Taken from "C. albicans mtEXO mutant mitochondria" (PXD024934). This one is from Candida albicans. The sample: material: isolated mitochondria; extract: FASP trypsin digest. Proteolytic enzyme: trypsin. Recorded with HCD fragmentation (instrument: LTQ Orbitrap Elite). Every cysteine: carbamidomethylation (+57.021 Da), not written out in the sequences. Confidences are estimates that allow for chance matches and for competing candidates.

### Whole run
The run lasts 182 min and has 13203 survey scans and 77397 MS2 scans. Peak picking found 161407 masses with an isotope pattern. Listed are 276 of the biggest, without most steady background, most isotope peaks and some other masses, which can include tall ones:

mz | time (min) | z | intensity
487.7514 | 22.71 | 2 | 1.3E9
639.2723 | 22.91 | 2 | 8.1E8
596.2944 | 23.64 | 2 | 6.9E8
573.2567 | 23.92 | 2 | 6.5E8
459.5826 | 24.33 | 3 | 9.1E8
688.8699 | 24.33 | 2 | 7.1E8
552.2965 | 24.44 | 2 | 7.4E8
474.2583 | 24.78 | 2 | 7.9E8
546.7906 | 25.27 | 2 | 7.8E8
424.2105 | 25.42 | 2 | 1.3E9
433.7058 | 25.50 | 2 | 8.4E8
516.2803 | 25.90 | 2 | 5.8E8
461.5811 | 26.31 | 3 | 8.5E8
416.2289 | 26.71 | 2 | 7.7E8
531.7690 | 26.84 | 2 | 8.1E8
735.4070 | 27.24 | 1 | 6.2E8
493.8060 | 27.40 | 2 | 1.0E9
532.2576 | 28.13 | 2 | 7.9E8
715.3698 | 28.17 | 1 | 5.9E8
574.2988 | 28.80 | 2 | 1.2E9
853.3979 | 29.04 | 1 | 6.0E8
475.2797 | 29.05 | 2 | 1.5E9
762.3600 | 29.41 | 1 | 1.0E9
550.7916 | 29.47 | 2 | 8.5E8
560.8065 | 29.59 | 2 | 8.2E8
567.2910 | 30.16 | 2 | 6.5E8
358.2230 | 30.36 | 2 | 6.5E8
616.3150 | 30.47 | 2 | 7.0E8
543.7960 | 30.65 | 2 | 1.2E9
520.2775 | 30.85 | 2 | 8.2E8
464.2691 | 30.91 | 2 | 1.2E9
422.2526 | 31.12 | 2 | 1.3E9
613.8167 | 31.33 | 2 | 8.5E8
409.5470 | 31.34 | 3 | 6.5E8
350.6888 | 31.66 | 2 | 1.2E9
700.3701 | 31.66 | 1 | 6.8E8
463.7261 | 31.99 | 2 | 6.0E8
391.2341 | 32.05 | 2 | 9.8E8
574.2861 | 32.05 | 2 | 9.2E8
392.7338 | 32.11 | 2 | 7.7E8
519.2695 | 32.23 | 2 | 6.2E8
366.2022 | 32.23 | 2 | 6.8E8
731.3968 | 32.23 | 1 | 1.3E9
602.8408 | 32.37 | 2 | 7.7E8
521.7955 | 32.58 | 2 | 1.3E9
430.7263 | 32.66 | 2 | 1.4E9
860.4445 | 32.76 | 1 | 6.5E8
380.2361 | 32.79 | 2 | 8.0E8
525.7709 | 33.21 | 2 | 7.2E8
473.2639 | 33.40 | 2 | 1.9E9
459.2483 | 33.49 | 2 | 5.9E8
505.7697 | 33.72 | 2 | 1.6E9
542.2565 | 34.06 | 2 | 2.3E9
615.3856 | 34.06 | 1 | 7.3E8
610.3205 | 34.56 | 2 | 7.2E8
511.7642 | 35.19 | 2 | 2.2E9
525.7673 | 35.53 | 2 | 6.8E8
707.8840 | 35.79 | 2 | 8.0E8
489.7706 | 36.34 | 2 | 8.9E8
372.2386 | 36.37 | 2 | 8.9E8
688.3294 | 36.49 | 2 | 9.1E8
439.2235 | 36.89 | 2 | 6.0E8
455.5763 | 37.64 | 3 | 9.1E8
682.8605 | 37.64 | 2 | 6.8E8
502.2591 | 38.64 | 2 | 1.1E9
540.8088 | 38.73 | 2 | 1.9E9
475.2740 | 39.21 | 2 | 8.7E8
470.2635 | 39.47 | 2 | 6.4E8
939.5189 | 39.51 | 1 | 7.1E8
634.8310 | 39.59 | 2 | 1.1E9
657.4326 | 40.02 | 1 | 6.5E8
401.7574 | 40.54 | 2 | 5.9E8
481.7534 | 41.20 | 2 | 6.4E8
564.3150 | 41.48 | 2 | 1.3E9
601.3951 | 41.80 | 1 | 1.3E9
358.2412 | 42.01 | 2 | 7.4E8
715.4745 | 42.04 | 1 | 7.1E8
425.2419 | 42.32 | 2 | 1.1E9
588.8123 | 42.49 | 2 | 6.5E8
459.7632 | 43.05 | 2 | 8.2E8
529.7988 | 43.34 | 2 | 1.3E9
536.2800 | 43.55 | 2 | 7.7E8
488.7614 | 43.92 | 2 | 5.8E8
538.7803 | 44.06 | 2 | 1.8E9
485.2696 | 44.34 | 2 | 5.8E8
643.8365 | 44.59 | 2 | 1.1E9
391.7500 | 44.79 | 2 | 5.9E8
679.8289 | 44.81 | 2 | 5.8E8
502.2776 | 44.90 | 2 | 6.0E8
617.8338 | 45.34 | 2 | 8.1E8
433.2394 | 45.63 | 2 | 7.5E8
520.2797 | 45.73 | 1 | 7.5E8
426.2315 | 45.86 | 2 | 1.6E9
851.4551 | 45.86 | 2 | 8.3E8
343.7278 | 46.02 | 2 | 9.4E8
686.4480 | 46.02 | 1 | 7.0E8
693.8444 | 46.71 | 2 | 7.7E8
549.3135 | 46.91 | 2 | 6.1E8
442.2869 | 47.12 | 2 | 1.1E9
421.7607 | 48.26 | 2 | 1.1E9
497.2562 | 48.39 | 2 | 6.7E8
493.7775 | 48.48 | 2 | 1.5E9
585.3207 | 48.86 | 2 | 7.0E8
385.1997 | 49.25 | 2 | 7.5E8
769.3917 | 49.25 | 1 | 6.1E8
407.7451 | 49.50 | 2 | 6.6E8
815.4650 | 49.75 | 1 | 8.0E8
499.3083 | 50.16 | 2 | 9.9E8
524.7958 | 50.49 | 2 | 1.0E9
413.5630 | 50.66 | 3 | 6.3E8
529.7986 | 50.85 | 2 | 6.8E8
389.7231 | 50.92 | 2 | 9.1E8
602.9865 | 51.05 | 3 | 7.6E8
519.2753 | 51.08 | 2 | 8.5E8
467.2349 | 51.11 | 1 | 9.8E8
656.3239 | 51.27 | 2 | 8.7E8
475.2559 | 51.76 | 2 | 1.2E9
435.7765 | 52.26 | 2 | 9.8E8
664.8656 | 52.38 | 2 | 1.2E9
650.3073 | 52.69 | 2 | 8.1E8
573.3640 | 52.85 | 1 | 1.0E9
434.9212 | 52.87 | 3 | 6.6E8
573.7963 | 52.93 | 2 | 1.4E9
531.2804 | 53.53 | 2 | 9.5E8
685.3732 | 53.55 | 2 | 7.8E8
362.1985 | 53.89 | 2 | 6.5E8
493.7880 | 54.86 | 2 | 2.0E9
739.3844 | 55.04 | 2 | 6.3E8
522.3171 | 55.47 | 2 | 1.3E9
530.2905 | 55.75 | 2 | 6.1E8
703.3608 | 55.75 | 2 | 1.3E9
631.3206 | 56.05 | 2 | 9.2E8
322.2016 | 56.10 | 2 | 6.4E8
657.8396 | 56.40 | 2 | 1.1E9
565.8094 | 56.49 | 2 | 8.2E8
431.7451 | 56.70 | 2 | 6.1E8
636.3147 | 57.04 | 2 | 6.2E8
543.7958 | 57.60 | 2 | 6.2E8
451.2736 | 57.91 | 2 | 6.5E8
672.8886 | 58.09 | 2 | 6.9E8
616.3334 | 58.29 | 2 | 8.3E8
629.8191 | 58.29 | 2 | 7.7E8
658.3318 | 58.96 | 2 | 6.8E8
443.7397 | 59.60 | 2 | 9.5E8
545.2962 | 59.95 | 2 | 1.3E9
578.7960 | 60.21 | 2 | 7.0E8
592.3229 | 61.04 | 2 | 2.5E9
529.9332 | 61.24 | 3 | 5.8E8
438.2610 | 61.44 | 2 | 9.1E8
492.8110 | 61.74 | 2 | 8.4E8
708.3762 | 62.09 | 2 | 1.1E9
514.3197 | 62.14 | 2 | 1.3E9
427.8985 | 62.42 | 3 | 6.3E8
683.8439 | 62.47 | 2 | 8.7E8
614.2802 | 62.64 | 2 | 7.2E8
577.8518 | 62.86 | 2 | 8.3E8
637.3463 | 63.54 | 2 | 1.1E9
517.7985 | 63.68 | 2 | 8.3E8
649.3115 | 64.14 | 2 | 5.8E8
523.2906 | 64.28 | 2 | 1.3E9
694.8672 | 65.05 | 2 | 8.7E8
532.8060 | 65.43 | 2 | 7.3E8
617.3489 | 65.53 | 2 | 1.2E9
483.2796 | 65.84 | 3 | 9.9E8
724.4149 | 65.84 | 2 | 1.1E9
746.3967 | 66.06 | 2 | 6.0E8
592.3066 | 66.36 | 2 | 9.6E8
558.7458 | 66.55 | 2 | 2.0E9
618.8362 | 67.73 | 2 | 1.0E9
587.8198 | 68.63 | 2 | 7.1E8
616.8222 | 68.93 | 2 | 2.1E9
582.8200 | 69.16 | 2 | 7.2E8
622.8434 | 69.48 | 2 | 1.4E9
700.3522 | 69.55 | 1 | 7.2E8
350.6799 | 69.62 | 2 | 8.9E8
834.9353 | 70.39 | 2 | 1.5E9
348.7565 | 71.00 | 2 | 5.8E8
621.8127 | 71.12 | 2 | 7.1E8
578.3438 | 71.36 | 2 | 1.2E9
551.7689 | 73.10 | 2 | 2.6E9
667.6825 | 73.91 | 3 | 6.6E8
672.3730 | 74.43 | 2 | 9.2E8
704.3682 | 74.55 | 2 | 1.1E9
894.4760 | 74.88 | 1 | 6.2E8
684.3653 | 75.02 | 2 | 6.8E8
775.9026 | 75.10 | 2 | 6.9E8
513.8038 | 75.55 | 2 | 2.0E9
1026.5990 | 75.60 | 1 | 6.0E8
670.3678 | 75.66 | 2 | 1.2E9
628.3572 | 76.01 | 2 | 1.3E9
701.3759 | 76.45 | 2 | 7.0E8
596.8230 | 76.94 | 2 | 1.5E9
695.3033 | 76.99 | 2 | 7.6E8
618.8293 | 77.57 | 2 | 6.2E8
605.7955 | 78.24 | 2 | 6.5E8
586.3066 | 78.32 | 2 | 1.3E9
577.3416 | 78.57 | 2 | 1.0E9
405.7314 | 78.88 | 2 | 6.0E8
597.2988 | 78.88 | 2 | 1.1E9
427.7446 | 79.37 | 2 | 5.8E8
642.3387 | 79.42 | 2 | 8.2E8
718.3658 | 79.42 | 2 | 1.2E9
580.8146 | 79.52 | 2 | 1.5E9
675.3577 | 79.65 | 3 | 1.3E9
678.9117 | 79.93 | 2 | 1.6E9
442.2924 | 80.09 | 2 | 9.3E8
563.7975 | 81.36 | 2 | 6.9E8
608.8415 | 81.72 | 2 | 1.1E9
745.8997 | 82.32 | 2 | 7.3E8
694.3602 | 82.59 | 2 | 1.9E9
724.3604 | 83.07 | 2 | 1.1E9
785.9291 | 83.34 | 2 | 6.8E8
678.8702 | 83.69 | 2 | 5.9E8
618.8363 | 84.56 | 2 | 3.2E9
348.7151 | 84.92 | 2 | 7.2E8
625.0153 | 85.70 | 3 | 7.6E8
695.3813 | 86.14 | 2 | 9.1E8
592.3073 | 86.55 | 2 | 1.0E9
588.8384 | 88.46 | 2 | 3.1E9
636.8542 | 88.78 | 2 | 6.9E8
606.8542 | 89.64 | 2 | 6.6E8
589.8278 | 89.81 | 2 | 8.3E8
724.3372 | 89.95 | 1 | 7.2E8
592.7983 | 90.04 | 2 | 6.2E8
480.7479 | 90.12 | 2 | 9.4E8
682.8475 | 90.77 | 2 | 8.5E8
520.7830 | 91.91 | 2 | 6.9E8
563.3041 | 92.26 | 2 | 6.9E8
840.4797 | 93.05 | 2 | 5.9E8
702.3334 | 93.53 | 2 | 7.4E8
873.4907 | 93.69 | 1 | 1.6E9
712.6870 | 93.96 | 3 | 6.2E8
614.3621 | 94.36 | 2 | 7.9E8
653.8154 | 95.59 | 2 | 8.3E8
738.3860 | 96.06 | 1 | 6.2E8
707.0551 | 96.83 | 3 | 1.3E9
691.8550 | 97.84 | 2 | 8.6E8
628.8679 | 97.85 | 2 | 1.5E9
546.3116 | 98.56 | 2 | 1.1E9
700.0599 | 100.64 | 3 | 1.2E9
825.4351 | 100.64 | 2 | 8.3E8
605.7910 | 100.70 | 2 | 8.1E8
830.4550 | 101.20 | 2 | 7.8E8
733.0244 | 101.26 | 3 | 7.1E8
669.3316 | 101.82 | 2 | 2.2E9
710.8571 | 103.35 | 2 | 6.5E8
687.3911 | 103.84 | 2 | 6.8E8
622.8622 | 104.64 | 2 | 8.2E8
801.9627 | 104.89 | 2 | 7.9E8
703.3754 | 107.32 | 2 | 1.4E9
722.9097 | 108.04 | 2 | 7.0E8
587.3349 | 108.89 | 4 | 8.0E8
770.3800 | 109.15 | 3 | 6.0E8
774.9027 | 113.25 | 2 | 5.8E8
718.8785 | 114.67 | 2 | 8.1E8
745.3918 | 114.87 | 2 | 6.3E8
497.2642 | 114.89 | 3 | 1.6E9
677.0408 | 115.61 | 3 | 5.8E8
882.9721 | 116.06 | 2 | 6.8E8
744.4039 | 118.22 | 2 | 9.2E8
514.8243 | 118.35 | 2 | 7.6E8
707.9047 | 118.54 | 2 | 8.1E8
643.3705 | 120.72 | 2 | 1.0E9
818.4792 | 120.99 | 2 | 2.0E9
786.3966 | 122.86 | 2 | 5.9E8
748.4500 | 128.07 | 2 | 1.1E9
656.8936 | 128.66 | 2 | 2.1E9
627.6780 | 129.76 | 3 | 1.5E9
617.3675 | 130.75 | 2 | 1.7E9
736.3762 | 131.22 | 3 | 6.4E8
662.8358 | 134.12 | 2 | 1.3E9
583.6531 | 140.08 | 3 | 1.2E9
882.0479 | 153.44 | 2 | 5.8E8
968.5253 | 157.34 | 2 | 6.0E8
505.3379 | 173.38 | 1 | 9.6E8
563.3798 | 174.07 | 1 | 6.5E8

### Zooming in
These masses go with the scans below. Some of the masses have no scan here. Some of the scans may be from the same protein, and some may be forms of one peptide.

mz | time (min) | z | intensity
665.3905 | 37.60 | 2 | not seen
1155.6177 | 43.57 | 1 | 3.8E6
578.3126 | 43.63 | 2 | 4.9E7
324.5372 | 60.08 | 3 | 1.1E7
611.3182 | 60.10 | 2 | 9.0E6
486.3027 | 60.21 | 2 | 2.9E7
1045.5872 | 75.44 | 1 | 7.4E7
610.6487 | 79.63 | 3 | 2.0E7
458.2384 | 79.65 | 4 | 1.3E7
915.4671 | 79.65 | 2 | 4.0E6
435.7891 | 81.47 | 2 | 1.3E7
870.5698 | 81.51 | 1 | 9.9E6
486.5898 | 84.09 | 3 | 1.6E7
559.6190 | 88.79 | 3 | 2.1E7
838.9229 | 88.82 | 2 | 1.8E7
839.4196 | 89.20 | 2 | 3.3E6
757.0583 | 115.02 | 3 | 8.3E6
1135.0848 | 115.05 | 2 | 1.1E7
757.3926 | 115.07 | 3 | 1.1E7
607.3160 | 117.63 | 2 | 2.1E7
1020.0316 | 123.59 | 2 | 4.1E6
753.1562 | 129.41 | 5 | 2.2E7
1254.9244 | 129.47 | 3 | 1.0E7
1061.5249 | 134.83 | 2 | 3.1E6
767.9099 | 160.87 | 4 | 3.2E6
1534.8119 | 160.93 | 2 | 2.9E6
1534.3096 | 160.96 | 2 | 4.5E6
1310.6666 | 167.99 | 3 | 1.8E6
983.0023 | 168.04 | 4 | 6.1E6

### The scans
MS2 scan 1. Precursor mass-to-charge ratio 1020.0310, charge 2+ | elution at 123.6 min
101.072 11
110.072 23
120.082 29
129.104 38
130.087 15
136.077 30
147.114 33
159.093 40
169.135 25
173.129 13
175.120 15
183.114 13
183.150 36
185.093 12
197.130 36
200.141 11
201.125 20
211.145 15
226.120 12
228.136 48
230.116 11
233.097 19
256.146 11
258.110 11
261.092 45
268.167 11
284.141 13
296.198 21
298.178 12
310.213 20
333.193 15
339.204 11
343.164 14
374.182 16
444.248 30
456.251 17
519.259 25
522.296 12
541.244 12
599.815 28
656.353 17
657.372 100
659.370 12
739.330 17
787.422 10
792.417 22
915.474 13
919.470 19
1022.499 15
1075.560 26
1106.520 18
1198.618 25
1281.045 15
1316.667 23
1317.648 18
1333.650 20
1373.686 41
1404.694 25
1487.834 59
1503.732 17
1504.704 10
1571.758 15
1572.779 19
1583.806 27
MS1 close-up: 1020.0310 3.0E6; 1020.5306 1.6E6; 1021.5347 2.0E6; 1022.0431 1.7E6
Plausible peptides:
1. AGVLDPIGPIENTSVDQWK [0.90]
Protein: Fma1p (FMA1, A0A1D8PDA4)
Annotated peaks: 101.072 -> a2+; 129.104 -> y1-H2O+; 130.087 -> y1-NH3+; 147.114 -> y1+; 159.093 -> imm. W; 200.141 -> a3+; 228.136 -> b3+; 268.167 -> internal PIG; 333.193 -> y2+; 343.164 -> internal VDQ; 456.251 -> b5+; 792.417 -> y14++; 1106.520 -> y9+; 1316.667 -> y11+; 1373.686 -> y12+; 1583.806 -> y14+

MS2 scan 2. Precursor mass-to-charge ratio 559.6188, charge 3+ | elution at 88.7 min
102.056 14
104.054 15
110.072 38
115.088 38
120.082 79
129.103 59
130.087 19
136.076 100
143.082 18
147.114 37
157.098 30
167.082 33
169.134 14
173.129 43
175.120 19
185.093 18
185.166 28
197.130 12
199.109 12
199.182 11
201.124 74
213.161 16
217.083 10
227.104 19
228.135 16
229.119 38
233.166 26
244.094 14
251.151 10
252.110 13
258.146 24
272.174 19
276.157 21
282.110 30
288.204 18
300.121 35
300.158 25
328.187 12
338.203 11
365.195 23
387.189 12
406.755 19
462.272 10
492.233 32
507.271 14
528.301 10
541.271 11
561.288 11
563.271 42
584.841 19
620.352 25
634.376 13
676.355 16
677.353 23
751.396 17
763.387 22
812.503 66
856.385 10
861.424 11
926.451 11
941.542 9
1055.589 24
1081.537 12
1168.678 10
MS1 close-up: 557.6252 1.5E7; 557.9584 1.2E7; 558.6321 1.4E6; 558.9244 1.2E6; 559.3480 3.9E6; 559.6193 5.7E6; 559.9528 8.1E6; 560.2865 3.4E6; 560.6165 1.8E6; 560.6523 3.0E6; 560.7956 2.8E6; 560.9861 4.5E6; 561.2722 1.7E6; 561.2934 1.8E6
Plausible peptides:
1. AALNHLMYSLASEEK [0.99]
Protein: Fma1p (FMA1, A0A1D8PDA4)
Annotated peaks: 102.056 -> imm. E; 104.054 -> imm. M; 110.072 -> imm. H; 115.088 -> a2+; 129.103 -> y1-H2O+; 130.087 -> y1-NH3+; 136.076 -> imm. Y; 143.082 -> b2+; 147.114 -> y1+; 258.146 -> y2-H2O+; 276.157 -> y2+; 365.195 -> internal LNH; 387.189 -> y3-H2O+; 492.233 -> y4+; 507.271 -> b5+; 563.271 -> y5+; 620.352 -> b6+; 676.355 -> y6+; 751.396 -> b7+; 763.387 -> y7+; 926.451 -> y8+

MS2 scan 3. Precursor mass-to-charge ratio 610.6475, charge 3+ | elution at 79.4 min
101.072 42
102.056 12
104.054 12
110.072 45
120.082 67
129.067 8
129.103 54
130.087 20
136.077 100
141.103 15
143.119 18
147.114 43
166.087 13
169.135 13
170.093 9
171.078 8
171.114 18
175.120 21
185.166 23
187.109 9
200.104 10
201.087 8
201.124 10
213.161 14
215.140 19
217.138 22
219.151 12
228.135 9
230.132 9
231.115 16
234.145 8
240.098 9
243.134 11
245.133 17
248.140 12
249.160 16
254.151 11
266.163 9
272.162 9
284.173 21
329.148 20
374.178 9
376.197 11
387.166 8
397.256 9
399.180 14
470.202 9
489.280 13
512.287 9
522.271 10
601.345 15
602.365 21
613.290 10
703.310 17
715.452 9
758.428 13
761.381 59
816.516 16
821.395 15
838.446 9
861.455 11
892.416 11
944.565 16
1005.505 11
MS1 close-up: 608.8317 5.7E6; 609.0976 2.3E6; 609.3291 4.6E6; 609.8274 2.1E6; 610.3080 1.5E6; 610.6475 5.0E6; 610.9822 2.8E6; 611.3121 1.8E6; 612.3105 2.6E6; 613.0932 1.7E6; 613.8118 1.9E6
Plausible peptides:
1. NMKEEALQQFVDLHK [0.90]
Protein: Fma1p (FMA1, A0A1D8PDA4)
Annotated peaks: 101.072 -> imm. Q; 102.056 -> imm. E; 104.054 -> imm. M; 110.072 -> imm. H; 120.082 -> imm. F; 129.103 -> y1-H2O+; 130.087 -> y1-NH3+; 147.114 -> y1+; 266.163 -> y2-H2O+; 284.173 -> y2+; 397.256 -> y3+; 512.287 -> y4+; 703.310 -> b6+; 758.428 -> y6+

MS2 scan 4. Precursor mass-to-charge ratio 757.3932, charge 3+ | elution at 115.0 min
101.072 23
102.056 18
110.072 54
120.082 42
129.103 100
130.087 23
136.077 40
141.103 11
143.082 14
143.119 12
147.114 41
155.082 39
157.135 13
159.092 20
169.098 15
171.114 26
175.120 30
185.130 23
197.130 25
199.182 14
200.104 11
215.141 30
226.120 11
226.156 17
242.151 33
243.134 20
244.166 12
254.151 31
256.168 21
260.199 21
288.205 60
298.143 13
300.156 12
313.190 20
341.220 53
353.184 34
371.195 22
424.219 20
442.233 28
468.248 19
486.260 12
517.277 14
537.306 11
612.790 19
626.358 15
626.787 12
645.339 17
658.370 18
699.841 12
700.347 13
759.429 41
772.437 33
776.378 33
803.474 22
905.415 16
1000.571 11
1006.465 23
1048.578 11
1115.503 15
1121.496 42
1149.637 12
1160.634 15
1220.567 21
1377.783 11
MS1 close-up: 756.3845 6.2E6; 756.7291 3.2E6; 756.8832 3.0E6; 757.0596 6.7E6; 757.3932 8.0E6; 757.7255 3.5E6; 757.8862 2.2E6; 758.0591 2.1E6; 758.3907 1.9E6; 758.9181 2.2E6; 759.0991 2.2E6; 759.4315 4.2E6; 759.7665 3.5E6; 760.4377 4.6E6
Plausible peptides:
1. EIQAIAVAPGVVDTEMQNDIR isolated at M+1 [0.99]
Protein: Fma1p (FMA1, A0A1D8PDA4)
Annotated peaks: 101.072 -> imm. Q; 102.056 -> a1+; 175.120 -> y1+; 215.141 -> a2+; 226.120 -> internal APG; 242.151 -> internal AVA; 243.134 -> b2+; 254.151 -> internal PGV; 256.168 -> internal AIA; 288.205 -> y2+; 313.190 -> internal IQA; 353.184 -> b3-H2O+; 371.195 -> b3+; 424.219 -> b4-H2O+; 442.233 -> b4+; 468.248 -> internal PGVVD; 517.277 -> y4+; 537.306 -> b5-H2O+; 626.358 -> b6+; 645.339 -> y5+; 776.378 -> y6+; 905.415 -> y7+; 1006.465 -> y8+; 1121.496 -> y9+; 1220.567 -> y10+

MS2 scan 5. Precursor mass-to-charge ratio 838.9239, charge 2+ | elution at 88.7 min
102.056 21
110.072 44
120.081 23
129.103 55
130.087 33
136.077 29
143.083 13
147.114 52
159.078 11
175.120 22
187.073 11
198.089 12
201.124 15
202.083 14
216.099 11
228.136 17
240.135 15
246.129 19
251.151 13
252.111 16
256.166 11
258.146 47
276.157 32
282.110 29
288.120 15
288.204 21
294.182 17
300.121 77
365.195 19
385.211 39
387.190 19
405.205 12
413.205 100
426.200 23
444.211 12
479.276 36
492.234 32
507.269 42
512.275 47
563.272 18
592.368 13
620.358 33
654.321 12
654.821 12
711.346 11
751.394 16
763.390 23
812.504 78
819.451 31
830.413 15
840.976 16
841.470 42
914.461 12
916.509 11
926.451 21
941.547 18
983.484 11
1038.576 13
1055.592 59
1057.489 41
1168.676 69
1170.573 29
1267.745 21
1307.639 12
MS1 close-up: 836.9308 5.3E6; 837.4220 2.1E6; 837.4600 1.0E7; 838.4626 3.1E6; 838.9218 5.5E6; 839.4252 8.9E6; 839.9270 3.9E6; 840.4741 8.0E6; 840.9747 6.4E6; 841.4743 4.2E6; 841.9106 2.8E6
The same neutral mass as scan 2, in a different charge state and at about the same time. Shared peaks include scan 2's b6+, b7+, y1+, y2+, y4+, y5+, y7+ and y8+.
Plausible peptides:
1. AALNHLMYSLASEEK [0.99]
Protein: Fma1p (FMA1, A0A1D8PDA4)
Annotated peaks: 102.056 -> imm. E; 110.072 -> imm. H; 129.103 -> y1-H2O+; 130.087 -> y1-NH3+; 136.077 -> imm. Y; 143.083 -> b2+; 147.114 -> y1+; 256.166 -> b3+; 258.146 -> y2-H2O+; 276.157 -> y2+; 288.120 -> internal ASE; 365.195 -> internal LNH; 387.190 -> y3-H2O+; 405.205 -> y3+; 479.276 -> a5+; 492.234 -> y4+; 507.269 -> b5+; 563.272 -> y5+; 620.358 -> b6+; 654.321 -> y11++; 654.821 -> y11++ M+1; 711.346 -> y12++; 751.394 -> b7+; 763.390 -> y7+; 830.413 -> p-NH3++; 914.461 -> b8+; 926.451 -> y8+; 983.484 -> b9-H2O+; 1057.489 -> y9+; 1170.573 -> y10+; 1307.639 -> y11+

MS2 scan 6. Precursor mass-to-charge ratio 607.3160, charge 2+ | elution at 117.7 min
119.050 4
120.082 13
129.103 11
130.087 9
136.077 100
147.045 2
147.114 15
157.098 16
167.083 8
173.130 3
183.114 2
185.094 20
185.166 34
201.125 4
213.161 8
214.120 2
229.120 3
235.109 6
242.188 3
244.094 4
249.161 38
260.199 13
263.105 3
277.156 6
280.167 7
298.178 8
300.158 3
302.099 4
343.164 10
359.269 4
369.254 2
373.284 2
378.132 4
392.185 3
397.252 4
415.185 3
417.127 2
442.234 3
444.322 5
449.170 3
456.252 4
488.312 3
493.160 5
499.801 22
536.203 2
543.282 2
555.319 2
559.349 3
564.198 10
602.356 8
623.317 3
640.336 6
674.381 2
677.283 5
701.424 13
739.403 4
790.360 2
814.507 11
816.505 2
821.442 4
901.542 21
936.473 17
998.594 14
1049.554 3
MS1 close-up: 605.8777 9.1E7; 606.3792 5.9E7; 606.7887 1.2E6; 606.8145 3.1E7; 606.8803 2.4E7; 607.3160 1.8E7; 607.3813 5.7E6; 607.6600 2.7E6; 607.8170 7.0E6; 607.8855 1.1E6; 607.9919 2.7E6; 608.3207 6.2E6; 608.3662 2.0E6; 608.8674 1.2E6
Plausible peptides:
1. YLDFDDALLK isolated at M+1 [0.99]
Protein: Fma1p (FMA1, A0A1D8PDA4)
Annotated peaks: 120.082 -> imm. F; 129.103 -> y1-H2O+; 130.087 -> y1-NH3+; 136.077 -> imm. Y; 147.114 -> y1+; 201.125 -> internal LD-CO; 229.120 -> internal LD; 235.109 -> internal DF-CO; 242.188 -> y2-H2O+; 249.161 -> a2+; 260.199 -> y2+; 263.105 -> internal DF; 277.156 -> b2+; 300.158 -> internal DAL; 302.099 -> internal DDA; 373.284 -> y3+; 378.132 -> internal DFD; 392.185 -> b3+; 415.185 -> internal DDAL; 444.322 -> y4+; 449.170 -> internal FDDA; 493.160 -> internal DFDD; 559.349 -> y5+; 674.381 -> y6+; 821.442 -> y7+; 936.473 -> y8+; 1049.554 -> y9+

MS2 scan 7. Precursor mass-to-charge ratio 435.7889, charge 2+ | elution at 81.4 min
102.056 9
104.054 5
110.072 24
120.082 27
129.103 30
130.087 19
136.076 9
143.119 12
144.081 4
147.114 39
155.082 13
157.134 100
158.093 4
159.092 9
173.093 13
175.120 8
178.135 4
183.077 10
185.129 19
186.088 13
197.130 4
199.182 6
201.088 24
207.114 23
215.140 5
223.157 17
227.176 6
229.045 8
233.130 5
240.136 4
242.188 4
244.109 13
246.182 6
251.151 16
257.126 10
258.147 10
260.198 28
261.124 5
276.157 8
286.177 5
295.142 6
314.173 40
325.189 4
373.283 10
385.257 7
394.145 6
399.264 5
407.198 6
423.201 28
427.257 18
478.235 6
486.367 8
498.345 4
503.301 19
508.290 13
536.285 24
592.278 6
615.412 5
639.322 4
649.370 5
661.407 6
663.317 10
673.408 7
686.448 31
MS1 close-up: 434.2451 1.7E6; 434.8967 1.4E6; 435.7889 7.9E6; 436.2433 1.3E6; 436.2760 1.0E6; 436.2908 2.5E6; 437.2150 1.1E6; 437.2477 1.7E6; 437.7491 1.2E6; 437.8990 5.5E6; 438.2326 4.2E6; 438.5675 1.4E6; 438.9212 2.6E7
Plausible peptides:
1. AIAEILLK [0.99]
Protein: Fma1p (FMA1, A0A1D8PDA4)
Annotated peaks: 102.056 -> imm. E; 129.103 -> y1-H2O+; 130.087 -> y1-NH3+; 147.114 -> y1+; 157.134 -> a2+; 185.129 -> b2+; 242.188 -> y2-H2O+; 260.198 -> y2+; 314.173 -> internal IAE; 373.283 -> y3+; 427.257 -> internal IAEI; 486.367 -> y4+; 615.412 -> y5+; 686.448 -> y6+

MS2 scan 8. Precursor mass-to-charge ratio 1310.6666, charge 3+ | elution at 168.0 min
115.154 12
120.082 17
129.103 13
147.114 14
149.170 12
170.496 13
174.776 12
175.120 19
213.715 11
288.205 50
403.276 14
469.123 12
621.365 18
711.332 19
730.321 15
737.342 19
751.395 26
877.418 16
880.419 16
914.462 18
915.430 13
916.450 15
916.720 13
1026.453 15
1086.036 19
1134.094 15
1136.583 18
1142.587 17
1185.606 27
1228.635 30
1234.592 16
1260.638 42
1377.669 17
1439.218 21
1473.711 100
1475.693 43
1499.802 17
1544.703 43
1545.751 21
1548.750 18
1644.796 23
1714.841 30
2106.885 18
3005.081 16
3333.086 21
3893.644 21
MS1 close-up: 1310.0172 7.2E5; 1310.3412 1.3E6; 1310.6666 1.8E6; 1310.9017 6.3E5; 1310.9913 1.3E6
Plausible peptides:
1. AALNHLMYSLASEEKEIQAIAVAPGVVDTEMQNDIR isolated at M+3 [0.60]
2. something unlisted [0.40]
Protein: Fma1p (FMA1, A0A1D8PDA4), if the peptide is right
Annotated peaks: 175.120 -> y1+; 288.205 -> y2+; 737.342 -> y13++; 751.395 -> b7+; 914.462 -> b8+; 1134.094 -> b21-NH3++; 1142.587 -> b21++; 1185.606 -> b11+; 1473.711 -> y13+; 1714.841 -> y16+

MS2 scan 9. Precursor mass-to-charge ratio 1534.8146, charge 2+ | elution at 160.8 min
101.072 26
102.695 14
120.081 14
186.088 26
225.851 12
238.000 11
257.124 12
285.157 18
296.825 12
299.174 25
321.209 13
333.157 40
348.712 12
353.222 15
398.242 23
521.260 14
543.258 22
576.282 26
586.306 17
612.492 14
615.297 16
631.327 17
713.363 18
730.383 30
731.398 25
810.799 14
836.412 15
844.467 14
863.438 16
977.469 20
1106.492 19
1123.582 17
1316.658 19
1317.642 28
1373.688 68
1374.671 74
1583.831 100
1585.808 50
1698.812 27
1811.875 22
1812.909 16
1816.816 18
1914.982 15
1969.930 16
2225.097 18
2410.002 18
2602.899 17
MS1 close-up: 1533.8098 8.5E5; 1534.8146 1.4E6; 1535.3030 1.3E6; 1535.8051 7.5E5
Plausible peptides:
1. FGQLNAVIANAGVLDPIGPIENTSVDQWK isolated at M+2 [0.85]
2. FGQLNAVIAN(deam)AGVLDPIGPIENTSVDQWK isolated at M+1 [0.05]
Deamidation and a 13C precursor both add about 1 Da.
Protein: Fma1p (FMA1, A0A1D8PDA4)
Annotated peaks for the first candidate: 101.072 -> imm. Q; 120.081 -> imm. F; 257.124 -> internal ANA; 285.157 -> internal NAV; 299.174 -> internal GQL; 333.157 -> b3+; 398.242 -> internal LNAV; 543.258 -> b5-NH3+; 576.282 -> y4+; 631.327 -> b6+; 713.363 -> b7-NH3+; 730.383 -> b7+; 863.438 -> y7+; 977.469 -> y8+; 1106.492 -> y9+; 1316.658 -> y11+; 1373.688 -> y12+; 1583.831 -> y14+; 1698.812 -> y15+

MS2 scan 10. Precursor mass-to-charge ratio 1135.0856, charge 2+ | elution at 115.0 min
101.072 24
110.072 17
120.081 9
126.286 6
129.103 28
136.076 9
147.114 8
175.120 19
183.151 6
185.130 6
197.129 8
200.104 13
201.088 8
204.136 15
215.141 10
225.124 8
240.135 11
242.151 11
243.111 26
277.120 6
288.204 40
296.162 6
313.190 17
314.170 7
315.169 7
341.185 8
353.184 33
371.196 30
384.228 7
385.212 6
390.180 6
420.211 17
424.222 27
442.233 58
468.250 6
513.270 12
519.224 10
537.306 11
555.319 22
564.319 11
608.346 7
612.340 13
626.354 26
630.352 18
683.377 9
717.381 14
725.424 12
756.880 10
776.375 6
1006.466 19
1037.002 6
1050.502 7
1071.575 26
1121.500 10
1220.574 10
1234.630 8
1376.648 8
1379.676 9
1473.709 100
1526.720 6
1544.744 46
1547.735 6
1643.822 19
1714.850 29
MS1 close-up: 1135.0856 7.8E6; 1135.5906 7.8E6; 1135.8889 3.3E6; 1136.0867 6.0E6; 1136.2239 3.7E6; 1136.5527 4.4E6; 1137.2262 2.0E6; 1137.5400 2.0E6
Plausible peptides:
1. EIQAIAVAPGVVDTEMQNDIR [0.99]
Protein: Fma1p (FMA1, A0A1D8PDA4)
Annotated peaks: 101.072 -> imm. Q; 175.120 -> y1+; 185.130 -> internal AI; 200.104 -> internal QA; 215.141 -> a2+; 225.124 -> b2-H2O+; 242.151 -> internal IQ; 243.111 -> internal QN; 288.204 -> y2+; 313.190 -> internal IQA; 353.184 -> b3-H2O+; 371.196 -> b3+; 384.228 -> internal QAIA; 424.222 -> b4-H2O+; 442.233 -> b4+; 468.250 -> internal PGVVD; 537.306 -> b5-H2O+; 555.319 -> b5+; 608.346 -> b6-H2O+; 626.354 -> b6+; 725.424 -> b7+; 776.375 -> y6+; 1006.466 -> y8+; 1121.500 -> y9+; 1220.574 -> y10+; 1376.648 -> y12+; 1473.709 -> y13+; 1526.720 -> y14-H2O+; 1544.744 -> y14+; 1643.822 -> y15+; 1714.850 -> y16+

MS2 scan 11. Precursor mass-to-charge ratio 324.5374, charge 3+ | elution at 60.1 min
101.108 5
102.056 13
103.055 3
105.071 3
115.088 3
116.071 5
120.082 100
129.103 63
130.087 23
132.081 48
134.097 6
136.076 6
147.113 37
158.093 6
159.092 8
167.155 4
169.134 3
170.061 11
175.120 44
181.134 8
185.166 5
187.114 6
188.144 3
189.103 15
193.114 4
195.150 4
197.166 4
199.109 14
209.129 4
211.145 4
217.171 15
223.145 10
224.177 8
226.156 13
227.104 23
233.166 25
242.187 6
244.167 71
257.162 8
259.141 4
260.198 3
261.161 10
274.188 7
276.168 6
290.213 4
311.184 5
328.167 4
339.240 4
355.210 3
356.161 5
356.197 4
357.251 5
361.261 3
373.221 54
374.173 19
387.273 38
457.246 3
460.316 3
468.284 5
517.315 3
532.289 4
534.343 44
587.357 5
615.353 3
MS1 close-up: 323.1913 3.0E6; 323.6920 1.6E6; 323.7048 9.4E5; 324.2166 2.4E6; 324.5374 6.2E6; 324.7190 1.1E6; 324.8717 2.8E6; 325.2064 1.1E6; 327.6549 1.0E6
Plausible peptides:
1. KLPEFIPK [0.99]
Protein: DUF4112 domain-containing protein (CAALFM_C103150CA, A0A1D8PCZ2)
Annotated peaks: 101.108 -> a1+; 102.056 -> imm. E; 120.082 -> imm. F; 129.103 -> y1-H2O+; 130.087 -> y1-NH3+; 147.113 -> y1+; 224.177 -> b2-H2O+; 226.156 -> y2-H2O+; 242.187 -> b2+; 244.167 -> y2+; 339.240 -> b3+; 356.161 -> internal PEF-H2O; 357.251 -> y3+; 374.173 -> internal PEF; 468.284 -> b4+; 587.357 -> a5+; 615.353 -> b5+

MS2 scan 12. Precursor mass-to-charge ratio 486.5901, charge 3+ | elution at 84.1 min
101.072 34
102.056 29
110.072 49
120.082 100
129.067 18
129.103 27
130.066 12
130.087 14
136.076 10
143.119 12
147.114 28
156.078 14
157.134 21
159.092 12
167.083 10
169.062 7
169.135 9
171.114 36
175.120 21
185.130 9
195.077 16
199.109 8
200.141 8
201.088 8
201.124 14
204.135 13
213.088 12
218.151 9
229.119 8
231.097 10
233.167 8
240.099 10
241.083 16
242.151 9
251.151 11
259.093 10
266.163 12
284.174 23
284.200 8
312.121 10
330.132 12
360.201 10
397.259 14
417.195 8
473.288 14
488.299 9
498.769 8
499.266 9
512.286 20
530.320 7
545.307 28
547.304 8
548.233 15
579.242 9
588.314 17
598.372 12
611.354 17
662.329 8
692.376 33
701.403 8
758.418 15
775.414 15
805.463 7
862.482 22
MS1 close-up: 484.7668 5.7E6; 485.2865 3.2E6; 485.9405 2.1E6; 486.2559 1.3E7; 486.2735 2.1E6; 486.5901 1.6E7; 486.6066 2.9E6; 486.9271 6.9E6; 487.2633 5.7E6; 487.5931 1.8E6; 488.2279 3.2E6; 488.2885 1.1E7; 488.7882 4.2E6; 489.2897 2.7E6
Plausible peptides:
1. EEALQQFVDLHK isolated at M+1 [0.99]
Protein: Fma1p (FMA1, A0A1D8PDA4)
Annotated peaks: 101.072 -> imm. Q; 102.056 -> a1+; 110.072 -> imm. H; 120.082 -> imm. F; 129.103 -> y1-H2O+; 130.087 -> y1-NH3+; 147.114 -> y1+; 231.097 -> a2+; 241.083 -> b2-H2O+; 259.093 -> b2+; 266.163 -> y2-H2O+; 284.174 -> y2+; 312.121 -> b3-H2O+; 330.132 -> b3+; 397.259 -> y3+; 498.769 -> y8-H2O++; 499.266 -> y8-NH3++; 512.286 -> y4+; 611.354 -> y5+; 758.418 -> y6+

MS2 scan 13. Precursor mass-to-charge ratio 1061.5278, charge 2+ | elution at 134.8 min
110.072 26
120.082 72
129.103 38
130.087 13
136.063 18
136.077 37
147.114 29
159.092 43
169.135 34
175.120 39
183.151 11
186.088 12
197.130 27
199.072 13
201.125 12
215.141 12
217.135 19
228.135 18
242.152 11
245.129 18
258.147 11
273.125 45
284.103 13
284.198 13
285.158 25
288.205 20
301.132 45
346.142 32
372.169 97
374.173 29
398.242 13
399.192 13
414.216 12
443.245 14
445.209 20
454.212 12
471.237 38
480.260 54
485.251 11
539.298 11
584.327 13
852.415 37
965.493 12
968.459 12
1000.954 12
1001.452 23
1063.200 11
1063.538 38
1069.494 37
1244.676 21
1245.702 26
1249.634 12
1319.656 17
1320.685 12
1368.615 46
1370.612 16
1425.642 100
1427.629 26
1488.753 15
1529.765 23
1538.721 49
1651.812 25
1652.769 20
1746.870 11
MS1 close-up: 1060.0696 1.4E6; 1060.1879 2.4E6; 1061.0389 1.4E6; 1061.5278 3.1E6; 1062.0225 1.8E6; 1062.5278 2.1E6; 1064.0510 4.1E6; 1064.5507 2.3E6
Plausible peptides:
1. WNAVIIGPSDTPFEDGTFR [0.90]
Protein: Ubiquitin-conjugating enzyme E2 2 (UBC2, O74201)
Annotated peaks: 120.082 -> imm. F; 159.092 -> imm. W; 175.120 -> y1+; 186.088 -> internal NA; 217.135 -> internal PF-CO; 245.129 -> internal PF; 284.103 -> b2-NH3+; 284.198 -> internal AVI; 285.158 -> internal NAV; 301.132 -> b2+; 372.169 -> b3+; 374.173 -> internal PFE; 398.242 -> internal NAVI; 443.245 -> a4+; 454.212 -> b4-NH3+; 471.237 -> b4+; 480.260 -> y4+; 584.327 -> b5+; 968.459 -> y8+; 1069.494 -> y9+; 1368.615 -> y12+; 1425.642 -> y13+; 1538.721 -> y14+; 1651.812 -> y15+

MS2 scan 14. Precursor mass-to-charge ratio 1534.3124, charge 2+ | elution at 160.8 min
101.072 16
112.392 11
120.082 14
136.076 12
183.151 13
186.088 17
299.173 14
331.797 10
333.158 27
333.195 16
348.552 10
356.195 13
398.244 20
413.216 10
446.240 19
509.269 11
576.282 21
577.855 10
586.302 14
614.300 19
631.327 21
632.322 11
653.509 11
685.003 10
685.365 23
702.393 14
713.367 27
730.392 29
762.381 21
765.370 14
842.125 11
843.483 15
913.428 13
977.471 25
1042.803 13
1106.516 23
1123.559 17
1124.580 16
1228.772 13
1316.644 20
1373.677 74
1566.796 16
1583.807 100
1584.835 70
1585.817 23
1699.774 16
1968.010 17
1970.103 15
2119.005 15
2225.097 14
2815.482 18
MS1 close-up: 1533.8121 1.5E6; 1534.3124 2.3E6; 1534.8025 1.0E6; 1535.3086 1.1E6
Plausible peptides:
1. FGQLNAVIANAGVLDPIGPIENTSVDQWK isolated at M+1 [0.95]
Protein: Fma1p (FMA1, A0A1D8PDA4)
Annotated peaks: 101.072 -> imm. Q; 120.082 -> imm. F; 186.088 -> internal GQ; 299.173 -> internal GQL; 333.158 -> b3+; 333.195 -> y2+; 356.195 -> internal QLN; 398.244 -> internal LNAV; 413.216 -> internal GQLN; 446.240 -> b4+; 576.282 -> y4+; 614.300 -> b6-NH3+; 631.327 -> b6+; 702.393 -> a7+; 713.367 -> b7-NH3+; 730.392 -> b7+; 762.381 -> y6+; 843.483 -> b8+; 977.471 -> y8+; 1106.516 -> y9+; 1316.644 -> y11+; 1373.677 -> y12+; 1566.796 -> y14-NH3+; 1583.807 -> y14+; 1968.010 -> y18+

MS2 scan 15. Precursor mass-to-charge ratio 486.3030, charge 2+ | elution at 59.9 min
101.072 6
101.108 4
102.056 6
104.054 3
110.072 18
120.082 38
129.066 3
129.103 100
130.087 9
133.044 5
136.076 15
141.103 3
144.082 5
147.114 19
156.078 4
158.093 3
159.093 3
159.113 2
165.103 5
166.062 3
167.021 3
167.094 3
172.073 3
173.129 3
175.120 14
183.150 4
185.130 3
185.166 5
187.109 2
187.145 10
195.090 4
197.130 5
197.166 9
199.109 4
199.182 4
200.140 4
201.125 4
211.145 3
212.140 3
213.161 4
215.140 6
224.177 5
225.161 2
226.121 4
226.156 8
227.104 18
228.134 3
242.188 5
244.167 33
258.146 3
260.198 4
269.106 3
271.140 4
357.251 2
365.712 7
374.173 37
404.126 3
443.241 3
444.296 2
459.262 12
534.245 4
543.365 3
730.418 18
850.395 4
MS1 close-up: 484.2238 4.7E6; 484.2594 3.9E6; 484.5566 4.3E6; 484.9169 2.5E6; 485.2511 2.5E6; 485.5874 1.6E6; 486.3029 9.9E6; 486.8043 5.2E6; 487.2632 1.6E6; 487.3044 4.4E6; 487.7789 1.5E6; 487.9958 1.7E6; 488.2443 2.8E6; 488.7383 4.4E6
Same neutral mass as scan 11, at another charge and at about the same time. Recurring here: scan 11's b2+, y1+, y2+ and y3+.
Plausible peptides:
1. KLPEFIPK [0.98]
Protein: DUF4112 domain-containing protein (CAALFM_C103150CA, A0A1D8PCZ2)
Annotated peaks: 101.108 -> a1+; 102.056 -> imm. E; 120.082 -> imm. F; 129.103 -> y1-H2O+; 130.087 -> y1-NH3+; 147.114 -> y1+; 224.177 -> b2-H2O+; 225.161 -> b2-NH3+; 226.156 -> y2-H2O+; 242.188 -> b2+; 244.167 -> y2+; 357.251 -> y3+; 365.712 -> y6++; 374.173 -> internal PEF; 730.418 -> y6+

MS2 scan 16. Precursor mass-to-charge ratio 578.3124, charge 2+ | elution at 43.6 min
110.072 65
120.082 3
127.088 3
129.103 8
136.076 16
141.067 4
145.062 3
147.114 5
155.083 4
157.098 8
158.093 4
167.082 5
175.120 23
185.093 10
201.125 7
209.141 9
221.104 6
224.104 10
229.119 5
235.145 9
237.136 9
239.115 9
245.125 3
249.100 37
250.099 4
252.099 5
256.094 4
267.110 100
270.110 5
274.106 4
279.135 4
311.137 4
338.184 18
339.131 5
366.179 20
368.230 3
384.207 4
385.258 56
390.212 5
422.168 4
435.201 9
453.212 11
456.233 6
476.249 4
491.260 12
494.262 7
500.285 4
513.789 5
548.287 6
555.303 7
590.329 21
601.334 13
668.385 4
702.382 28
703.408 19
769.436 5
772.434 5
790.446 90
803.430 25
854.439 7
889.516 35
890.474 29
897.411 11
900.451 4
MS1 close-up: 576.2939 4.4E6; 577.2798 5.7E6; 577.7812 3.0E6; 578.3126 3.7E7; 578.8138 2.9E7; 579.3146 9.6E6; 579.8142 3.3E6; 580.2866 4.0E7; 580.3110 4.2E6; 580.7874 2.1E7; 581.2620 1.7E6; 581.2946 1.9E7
Plausible peptides:
1. (ac)-SHVSIVTGASR [0.99]
Protein: Fma1p (FMA1, A0A1D8PDA4)
Annotated peaks: 110.072 -> imm. H; 158.093 -> y1-NH3+; 175.120 -> y1+; 201.125 -> internal SI; 209.141 -> internal HV-CO; 237.136 -> internal HV; 239.115 -> a2+; 245.125 -> y2-NH3+; 249.100 -> b2-H2O+; 267.110 -> b2+; 338.184 -> a3+; 366.179 -> b3+; 390.212 -> y4+; 435.201 -> b4-H2O+; 453.212 -> b4+; 491.260 -> y5+; 513.789 -> y10++; 548.287 -> b5-H2O+; 590.329 -> y6+; 703.408 -> y7+; 772.434 -> y8-H2O+; 790.446 -> y8+; 889.516 -> y9+

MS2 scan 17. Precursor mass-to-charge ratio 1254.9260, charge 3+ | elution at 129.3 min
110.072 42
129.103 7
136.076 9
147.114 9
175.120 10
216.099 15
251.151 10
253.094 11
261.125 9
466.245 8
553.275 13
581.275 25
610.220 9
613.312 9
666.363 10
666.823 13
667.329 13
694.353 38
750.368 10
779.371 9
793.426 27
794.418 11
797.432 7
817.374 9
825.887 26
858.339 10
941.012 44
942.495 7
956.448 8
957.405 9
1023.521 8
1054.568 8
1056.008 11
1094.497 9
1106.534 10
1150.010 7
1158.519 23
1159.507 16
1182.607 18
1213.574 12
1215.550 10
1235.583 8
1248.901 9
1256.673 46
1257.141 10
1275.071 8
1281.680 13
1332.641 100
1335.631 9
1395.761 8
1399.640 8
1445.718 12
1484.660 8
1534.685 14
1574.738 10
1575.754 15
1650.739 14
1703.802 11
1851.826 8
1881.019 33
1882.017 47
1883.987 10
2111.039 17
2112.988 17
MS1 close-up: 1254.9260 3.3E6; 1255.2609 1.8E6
Plausible peptides:
1. TNLDHLVTFGDANHDPYFEEIPENELHFYQR isolated at M+2 [0.90]
2. TNLDHLVTFGDAN(deam)HDPYFEEIPENELHFYQR isolated at M+1 [0.05]
Deamidation and a 13C precursor both add about 1 Da.
Protein: DUF4112 domain-containing protein (CAALFM_C103150CA, A0A1D8PCZ2)
Annotated peaks for the first candidate: 110.072 -> imm. H; 136.076 -> imm. Y; 175.120 -> y1+; 216.099 -> b2+; 251.151 -> internal HL; 253.094 -> internal DH; 261.125 -> internal PY; 466.245 -> y3+; 553.275 -> a5+; 581.275 -> b5+; 613.312 -> y4+; 666.363 -> a6+; 666.823 -> y10++; 667.329 -> y10++ M+1; 694.353 -> b6+; 750.368 -> y5+; 779.371 -> y12-NH3++; 793.426 -> b7+; 817.374 -> b15-NH3++; 825.887 -> b15++; 1023.521 -> b9-H2O+; 1056.008 -> y16++; 1106.534 -> y8+; 1150.010 -> b20-NH3++; 1158.519 -> b20++; 1213.574 -> b11+; 1235.583 -> y9+; 1332.641 -> y10+; 1445.718 -> y11+; 1484.660 -> y24++; 1574.738 -> y12+; 1575.754 -> y12+ M+1; 1650.739 -> b15+; 1703.802 -> y13+

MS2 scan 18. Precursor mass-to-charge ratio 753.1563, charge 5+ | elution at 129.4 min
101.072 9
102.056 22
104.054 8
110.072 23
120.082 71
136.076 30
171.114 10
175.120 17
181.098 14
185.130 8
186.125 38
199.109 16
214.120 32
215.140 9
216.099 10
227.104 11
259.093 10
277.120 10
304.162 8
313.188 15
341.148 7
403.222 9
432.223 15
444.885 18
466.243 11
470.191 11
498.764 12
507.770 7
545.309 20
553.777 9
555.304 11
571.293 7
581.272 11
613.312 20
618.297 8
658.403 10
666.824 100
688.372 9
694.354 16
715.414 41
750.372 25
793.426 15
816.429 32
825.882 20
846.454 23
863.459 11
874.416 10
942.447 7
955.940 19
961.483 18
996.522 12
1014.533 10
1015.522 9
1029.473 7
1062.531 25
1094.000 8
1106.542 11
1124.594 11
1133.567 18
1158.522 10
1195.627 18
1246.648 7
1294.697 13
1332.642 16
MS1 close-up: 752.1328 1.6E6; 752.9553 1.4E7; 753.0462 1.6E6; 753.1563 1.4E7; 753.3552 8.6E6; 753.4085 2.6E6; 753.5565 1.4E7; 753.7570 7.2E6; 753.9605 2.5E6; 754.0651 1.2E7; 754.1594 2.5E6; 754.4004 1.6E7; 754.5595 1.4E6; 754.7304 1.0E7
Plausible peptides:
1. TNLDHLVTFGDANHDPYFEEIPENELHFYQR isolated at M+1 [0.99]
Protein: DUF4112 domain-containing protein (CAALFM_C103150CA, A0A1D8PCZ2)
Annotated peaks: 101.072 -> imm. Q; 102.056 -> imm. E; 110.072 -> imm. H; 120.082 -> imm. F; 136.076 -> imm. Y; 175.120 -> y1+; 199.109 -> internal PE-CO; 216.099 -> b2+; 227.104 -> internal PE; 259.093 -> internal EE; 277.120 -> internal FE; 341.148 -> internal PEN; 444.885 -> y10+++; 466.243 -> y3+; 470.191 -> internal PENE; 553.777 -> y8++; 581.272 -> b5+; 613.312 -> y4+; 618.297 -> y9++; 666.824 -> y10++; 694.354 -> b6+; 750.372 -> y5+; 793.426 -> b7+; 825.882 -> b15++; 863.459 -> y6+; 874.416 -> b16++; 955.940 -> b17++; 1029.473 -> b18++; 1094.000 -> b19++; 1106.542 -> y8+; 1158.522 -> b20++; 1332.642 -> y10+

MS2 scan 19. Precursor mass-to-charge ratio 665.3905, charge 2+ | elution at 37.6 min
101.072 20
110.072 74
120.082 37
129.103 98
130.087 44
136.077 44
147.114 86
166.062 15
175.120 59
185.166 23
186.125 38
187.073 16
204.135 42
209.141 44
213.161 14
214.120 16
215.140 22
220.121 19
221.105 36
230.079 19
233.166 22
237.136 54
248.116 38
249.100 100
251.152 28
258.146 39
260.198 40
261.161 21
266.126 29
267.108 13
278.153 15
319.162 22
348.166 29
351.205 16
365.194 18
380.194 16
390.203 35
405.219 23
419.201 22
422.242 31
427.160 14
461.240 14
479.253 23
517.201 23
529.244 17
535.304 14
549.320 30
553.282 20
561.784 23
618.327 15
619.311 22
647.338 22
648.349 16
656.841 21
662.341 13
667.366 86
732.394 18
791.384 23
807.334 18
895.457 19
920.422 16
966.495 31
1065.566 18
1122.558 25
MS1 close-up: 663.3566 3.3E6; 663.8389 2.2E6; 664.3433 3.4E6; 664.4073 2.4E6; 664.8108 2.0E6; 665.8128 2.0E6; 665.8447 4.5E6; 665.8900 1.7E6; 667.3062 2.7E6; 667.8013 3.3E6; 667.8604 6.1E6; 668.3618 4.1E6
Plausible peptides:
1. LHEHQAIQILK [0.99]
Protein: Serine/threonine-protein phosphatase (CMP1, A0A1D8PCA8)
Annotated peaks: 101.072 -> imm. Q; 110.072 -> imm. H; 129.103 -> y1-H2O+; 130.087 -> y1-NH3+; 147.114 -> y1+; 251.152 -> b2+; 260.198 -> y2+; 380.194 -> b3+; 479.253 -> b8++
Probably mixed in: QHVAYLSAAADGK (2+), giving 204.135 -> y2+; 266.126 -> b2+; 319.162 -> y3+; 365.194 -> b3+; 390.203 -> y4+; 461.240 -> y5+; 619.311 -> y7+; 732.394 -> y8+; 895.457 -> y9+; 966.495 -> y10+; 1065.566 -> y11+

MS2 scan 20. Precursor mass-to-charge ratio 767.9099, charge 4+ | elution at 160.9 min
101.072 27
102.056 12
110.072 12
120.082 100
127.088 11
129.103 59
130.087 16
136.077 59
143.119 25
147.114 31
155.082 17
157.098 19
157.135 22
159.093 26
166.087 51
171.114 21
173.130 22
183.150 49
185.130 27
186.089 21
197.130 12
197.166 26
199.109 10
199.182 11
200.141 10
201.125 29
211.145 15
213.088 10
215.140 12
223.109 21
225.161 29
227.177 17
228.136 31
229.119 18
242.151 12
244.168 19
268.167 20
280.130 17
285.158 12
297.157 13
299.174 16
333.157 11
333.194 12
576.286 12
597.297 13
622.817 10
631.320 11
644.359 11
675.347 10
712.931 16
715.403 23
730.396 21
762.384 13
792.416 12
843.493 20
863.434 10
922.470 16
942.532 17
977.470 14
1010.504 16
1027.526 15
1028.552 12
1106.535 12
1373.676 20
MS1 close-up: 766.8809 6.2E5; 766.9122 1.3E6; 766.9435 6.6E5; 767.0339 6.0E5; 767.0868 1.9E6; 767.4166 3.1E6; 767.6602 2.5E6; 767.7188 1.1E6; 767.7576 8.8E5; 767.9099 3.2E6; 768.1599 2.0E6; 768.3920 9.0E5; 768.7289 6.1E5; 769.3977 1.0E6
Plausible peptides:
1. FGQLNAVIANAGVLDPIGPIENTSVDQWK isolated at M+2 [0.90]
Protein: Fma1p (FMA1, A0A1D8PDA4)
Annotated peaks: 101.072 -> imm. Q; 102.056 -> imm. E; 120.082 -> imm. F; 129.103 -> y1-H2O+; 130.087 -> y1-NH3+; 147.114 -> y1+; 159.093 -> imm. W; 228.136 -> internal AGV; 268.167 -> internal PIG; 280.130 -> y4-NH3++; 285.158 -> internal NAV; 299.174 -> internal GQL; 333.157 -> b3+; 333.194 -> y2+; 576.286 -> y4+; 631.320 -> b6+; 675.347 -> y5+; 730.396 -> b7+; 762.384 -> y6+; 792.416 -> y14++; 843.493 -> b8+; 863.434 -> y7+; 977.470 -> y8+; 1028.552 -> b10+; 1106.535 -> y9+; 1373.676 -> y12+

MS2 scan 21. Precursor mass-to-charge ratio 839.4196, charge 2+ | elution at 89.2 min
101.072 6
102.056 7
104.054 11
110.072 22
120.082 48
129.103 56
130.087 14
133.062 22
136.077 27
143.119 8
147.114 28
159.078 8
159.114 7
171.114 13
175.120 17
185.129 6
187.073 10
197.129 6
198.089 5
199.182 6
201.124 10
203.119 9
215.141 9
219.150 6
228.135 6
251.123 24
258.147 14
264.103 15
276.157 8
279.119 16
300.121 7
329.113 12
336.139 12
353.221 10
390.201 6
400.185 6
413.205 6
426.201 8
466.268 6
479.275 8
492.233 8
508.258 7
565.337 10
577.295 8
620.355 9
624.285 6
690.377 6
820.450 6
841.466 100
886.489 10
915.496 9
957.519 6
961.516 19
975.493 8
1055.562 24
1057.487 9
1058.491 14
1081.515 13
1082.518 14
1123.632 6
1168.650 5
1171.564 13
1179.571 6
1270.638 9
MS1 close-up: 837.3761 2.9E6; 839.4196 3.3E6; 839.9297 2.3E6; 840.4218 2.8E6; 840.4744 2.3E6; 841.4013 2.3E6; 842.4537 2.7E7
Plausible peptides:
1. AALNHLMYSLASEEK isolated at M+1 [0.35]
2. AALN(deam)HLMYSLASEEK [0.35]
3. something unlisted [0.30]
Deamidation and a 13C precursor both add about 1 Da.
Protein: Fma1p (FMA1, A0A1D8PDA4), if the peptide is right
Annotated peaks for the first candidate: 102.056 -> imm. E; 104.054 -> imm. M; 110.072 -> imm. H; 129.103 -> y1-H2O+; 130.087 -> y1-NH3+; 136.077 -> imm. Y; 147.114 -> y1+; 258.147 -> y2-H2O+; 276.157 -> y2+; 492.233 -> y4+; 620.355 -> b6+; 1057.487 -> y9+; 1058.491 -> y9+ M+1

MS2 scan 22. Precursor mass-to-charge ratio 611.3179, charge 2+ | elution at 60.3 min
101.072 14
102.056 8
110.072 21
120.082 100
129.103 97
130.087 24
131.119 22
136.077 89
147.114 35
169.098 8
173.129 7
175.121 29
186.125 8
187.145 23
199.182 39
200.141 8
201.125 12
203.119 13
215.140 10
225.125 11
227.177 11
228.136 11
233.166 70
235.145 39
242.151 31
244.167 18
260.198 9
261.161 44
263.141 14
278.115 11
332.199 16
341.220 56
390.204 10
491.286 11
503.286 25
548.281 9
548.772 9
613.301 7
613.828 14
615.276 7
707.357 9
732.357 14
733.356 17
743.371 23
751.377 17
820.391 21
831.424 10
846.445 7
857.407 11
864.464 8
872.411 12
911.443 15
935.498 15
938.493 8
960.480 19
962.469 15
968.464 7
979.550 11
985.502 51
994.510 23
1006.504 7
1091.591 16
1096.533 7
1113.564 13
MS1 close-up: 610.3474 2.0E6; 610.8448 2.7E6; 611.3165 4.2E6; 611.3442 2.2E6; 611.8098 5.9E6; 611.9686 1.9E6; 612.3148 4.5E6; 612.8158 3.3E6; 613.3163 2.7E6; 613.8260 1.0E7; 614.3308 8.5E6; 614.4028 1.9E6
Plausible peptides:
1. LFEVGGDPASTK isolated at M+1 [0.80]
2. something unlisted [0.20]
Protein: Serine/threonine-protein phosphatase (CMP1, A0A1D8PCA8), if the peptide is right
Annotated peaks: 102.056 -> imm. E; 120.082 -> imm. F; 129.103 -> y1-H2O+; 130.087 -> y1-NH3+; 147.114 -> y1+; 233.166 -> a2+; 261.161 -> b2+; 390.204 -> b3+; 503.286 -> y5+; 732.357 -> y8+; 733.356 -> y8+ M+1; 831.424 -> y9+

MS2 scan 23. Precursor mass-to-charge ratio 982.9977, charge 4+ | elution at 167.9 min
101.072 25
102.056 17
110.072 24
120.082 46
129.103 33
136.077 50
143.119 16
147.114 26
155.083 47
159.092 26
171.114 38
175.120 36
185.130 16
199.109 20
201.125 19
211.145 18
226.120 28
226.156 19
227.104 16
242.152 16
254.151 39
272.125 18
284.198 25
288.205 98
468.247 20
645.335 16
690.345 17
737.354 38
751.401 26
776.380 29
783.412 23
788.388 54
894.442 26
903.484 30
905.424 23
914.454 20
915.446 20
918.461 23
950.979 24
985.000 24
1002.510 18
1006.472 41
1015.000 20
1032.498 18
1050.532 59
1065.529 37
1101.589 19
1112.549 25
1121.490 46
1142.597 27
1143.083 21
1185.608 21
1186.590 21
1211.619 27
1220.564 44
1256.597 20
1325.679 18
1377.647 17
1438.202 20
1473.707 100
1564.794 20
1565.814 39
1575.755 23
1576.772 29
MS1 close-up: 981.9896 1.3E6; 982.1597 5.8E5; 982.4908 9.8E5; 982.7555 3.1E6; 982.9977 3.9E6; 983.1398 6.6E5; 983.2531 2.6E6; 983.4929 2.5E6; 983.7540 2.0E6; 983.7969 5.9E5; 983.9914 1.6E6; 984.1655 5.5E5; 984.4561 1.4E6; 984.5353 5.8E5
Plausible peptides:
1. AALNHLMYSLASEEKEIQAIAVAPGVVDTEMQNDIR isolated at M+2 [0.95]
Protein: Fma1p (FMA1, A0A1D8PDA4)
Annotated peaks: 101.072 -> imm. Q; 102.056 -> imm. E; 110.072 -> imm. H; 136.077 -> imm. Y; 143.119 -> internal AV-CO; 155.083 -> internal PG; 171.114 -> internal AV; 175.120 -> y1+; 185.130 -> internal AL; 201.125 -> internal SL; 226.120 -> internal APG; 242.152 -> internal IQ; 254.151 -> internal PGV; 284.198 -> internal IAV; 288.205 -> y2+; 468.247 -> internal PGVVD; 645.335 -> y5+; 737.354 -> y13++; 751.401 -> b7+; 776.380 -> y6+; 894.442 -> b16++; 905.424 -> y7+; 914.454 -> b8+; 950.979 -> b17++; 1006.472 -> y8+; 1015.000 -> b18++; 1050.532 -> b19++; 1121.490 -> y9+; 1142.597 -> b21++; 1185.608 -> b11+; 1186.590 -> y32+++; 1220.564 -> y10+; 1473.707 -> y13+

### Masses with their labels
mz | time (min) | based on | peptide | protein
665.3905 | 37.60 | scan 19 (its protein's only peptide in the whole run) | LHEHQAIQILK | CMP1 (rests on one peptide)
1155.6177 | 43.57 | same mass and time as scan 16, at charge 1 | (ac)-SHVSIVTGASR | FMA1
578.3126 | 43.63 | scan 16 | (ac)-SHVSIVTGASR | FMA1
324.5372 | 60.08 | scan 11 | KLPEFIPK | DUF4112 domain-containing protein (A0A1D8PCZ2)
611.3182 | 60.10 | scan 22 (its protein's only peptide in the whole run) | LFEVGGDPASTK isolated at M+1 (uncertain) | CMP1, if the peptide is right (rests on one peptide)
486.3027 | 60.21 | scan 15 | KLPEFIPK | DUF4112 domain-containing protein (A0A1D8PCZ2)
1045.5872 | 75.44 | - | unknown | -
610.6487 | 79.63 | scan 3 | NMKEEALQQFVDLHK | FMA1
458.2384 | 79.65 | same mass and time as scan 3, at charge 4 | NMKEEALQQFVDLHK | FMA1
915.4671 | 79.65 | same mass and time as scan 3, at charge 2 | NMKEEALQQFVDLHK | FMA1
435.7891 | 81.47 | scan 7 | AIAEILLK | FMA1
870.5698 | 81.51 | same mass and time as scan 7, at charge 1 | AIAEILLK | FMA1
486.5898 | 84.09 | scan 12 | EEALQQFVDLHK isolated at M+1 | FMA1
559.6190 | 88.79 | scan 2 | AALNHLMYSLASEEK | FMA1
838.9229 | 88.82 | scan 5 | AALNHLMYSLASEEK | FMA1
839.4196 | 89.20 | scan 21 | AALNHLMYSLASEEK isolated at M+1 (only a guess) | FMA1, if the peptide is right
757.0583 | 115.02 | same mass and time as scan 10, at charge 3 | EIQAIAVAPGVVDTEMQNDIR | FMA1
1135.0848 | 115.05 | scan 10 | EIQAIAVAPGVVDTEMQNDIR | FMA1
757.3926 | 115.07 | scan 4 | EIQAIAVAPGVVDTEMQNDIR isolated at M+1 | FMA1
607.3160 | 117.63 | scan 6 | YLDFDDALLK isolated at M+1 | FMA1
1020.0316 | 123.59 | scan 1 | AGVLDPIGPIENTSVDQWK | FMA1
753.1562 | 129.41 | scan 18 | TNLDHLVTFGDANHDPYFEEIPENELHFYQR isolated at M+1 | DUF4112 domain-containing protein (A0A1D8PCZ2)
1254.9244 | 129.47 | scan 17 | TNLDHLVTFGDANHDPYFEEIPENELHFYQR isolated at M+2 | DUF4112 domain-containing protein (A0A1D8PCZ2)
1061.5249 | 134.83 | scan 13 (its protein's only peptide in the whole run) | WNAVIIGPSDTPFEDGTFR | UBC2 (rests on one peptide)
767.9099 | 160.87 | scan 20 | FGQLNAVIANAGVLDPIGPIENTSVDQWK isolated at M+2 | FMA1
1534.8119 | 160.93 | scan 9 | FGQLNAVIANAGVLDPIGPIENTSVDQWK isolated at M+2 | FMA1
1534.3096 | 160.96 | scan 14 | FGQLNAVIANAGVLDPIGPIENTSVDQWK isolated at M+1 | FMA1
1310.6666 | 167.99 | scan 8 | AALNHLMYSLASEEKEIQAIAVAPGVVDTEMQNDIR isolated at M+3 (uncertain) | FMA1, if the peptide is right
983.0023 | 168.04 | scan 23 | AALNHLMYSLASEEKEIQAIAVAPGVVDTEMQNDIR isolated at M+2 | FMA1

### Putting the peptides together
- Scans 1, 2, 3, 4, 5, 6, 7, 9, 10, 12, 14, 16, 20 and 23: 10 peptides of Fma1p (FMA1, A0A1D8PDA4). These scans cover residues 2-12, 17-24, 76-104, 155-190, 196-210 and 240-249 of its 253 residues. Scans 8 and 21 may belong here too.
- Scans 11, 15, 17 and 18: 2 peptides of DUF4112 domain-containing protein (CAALFM_C103150CA, A0A1D8PCZ2). These scans cover residues 13-43 and 51-58 of its 221 residues.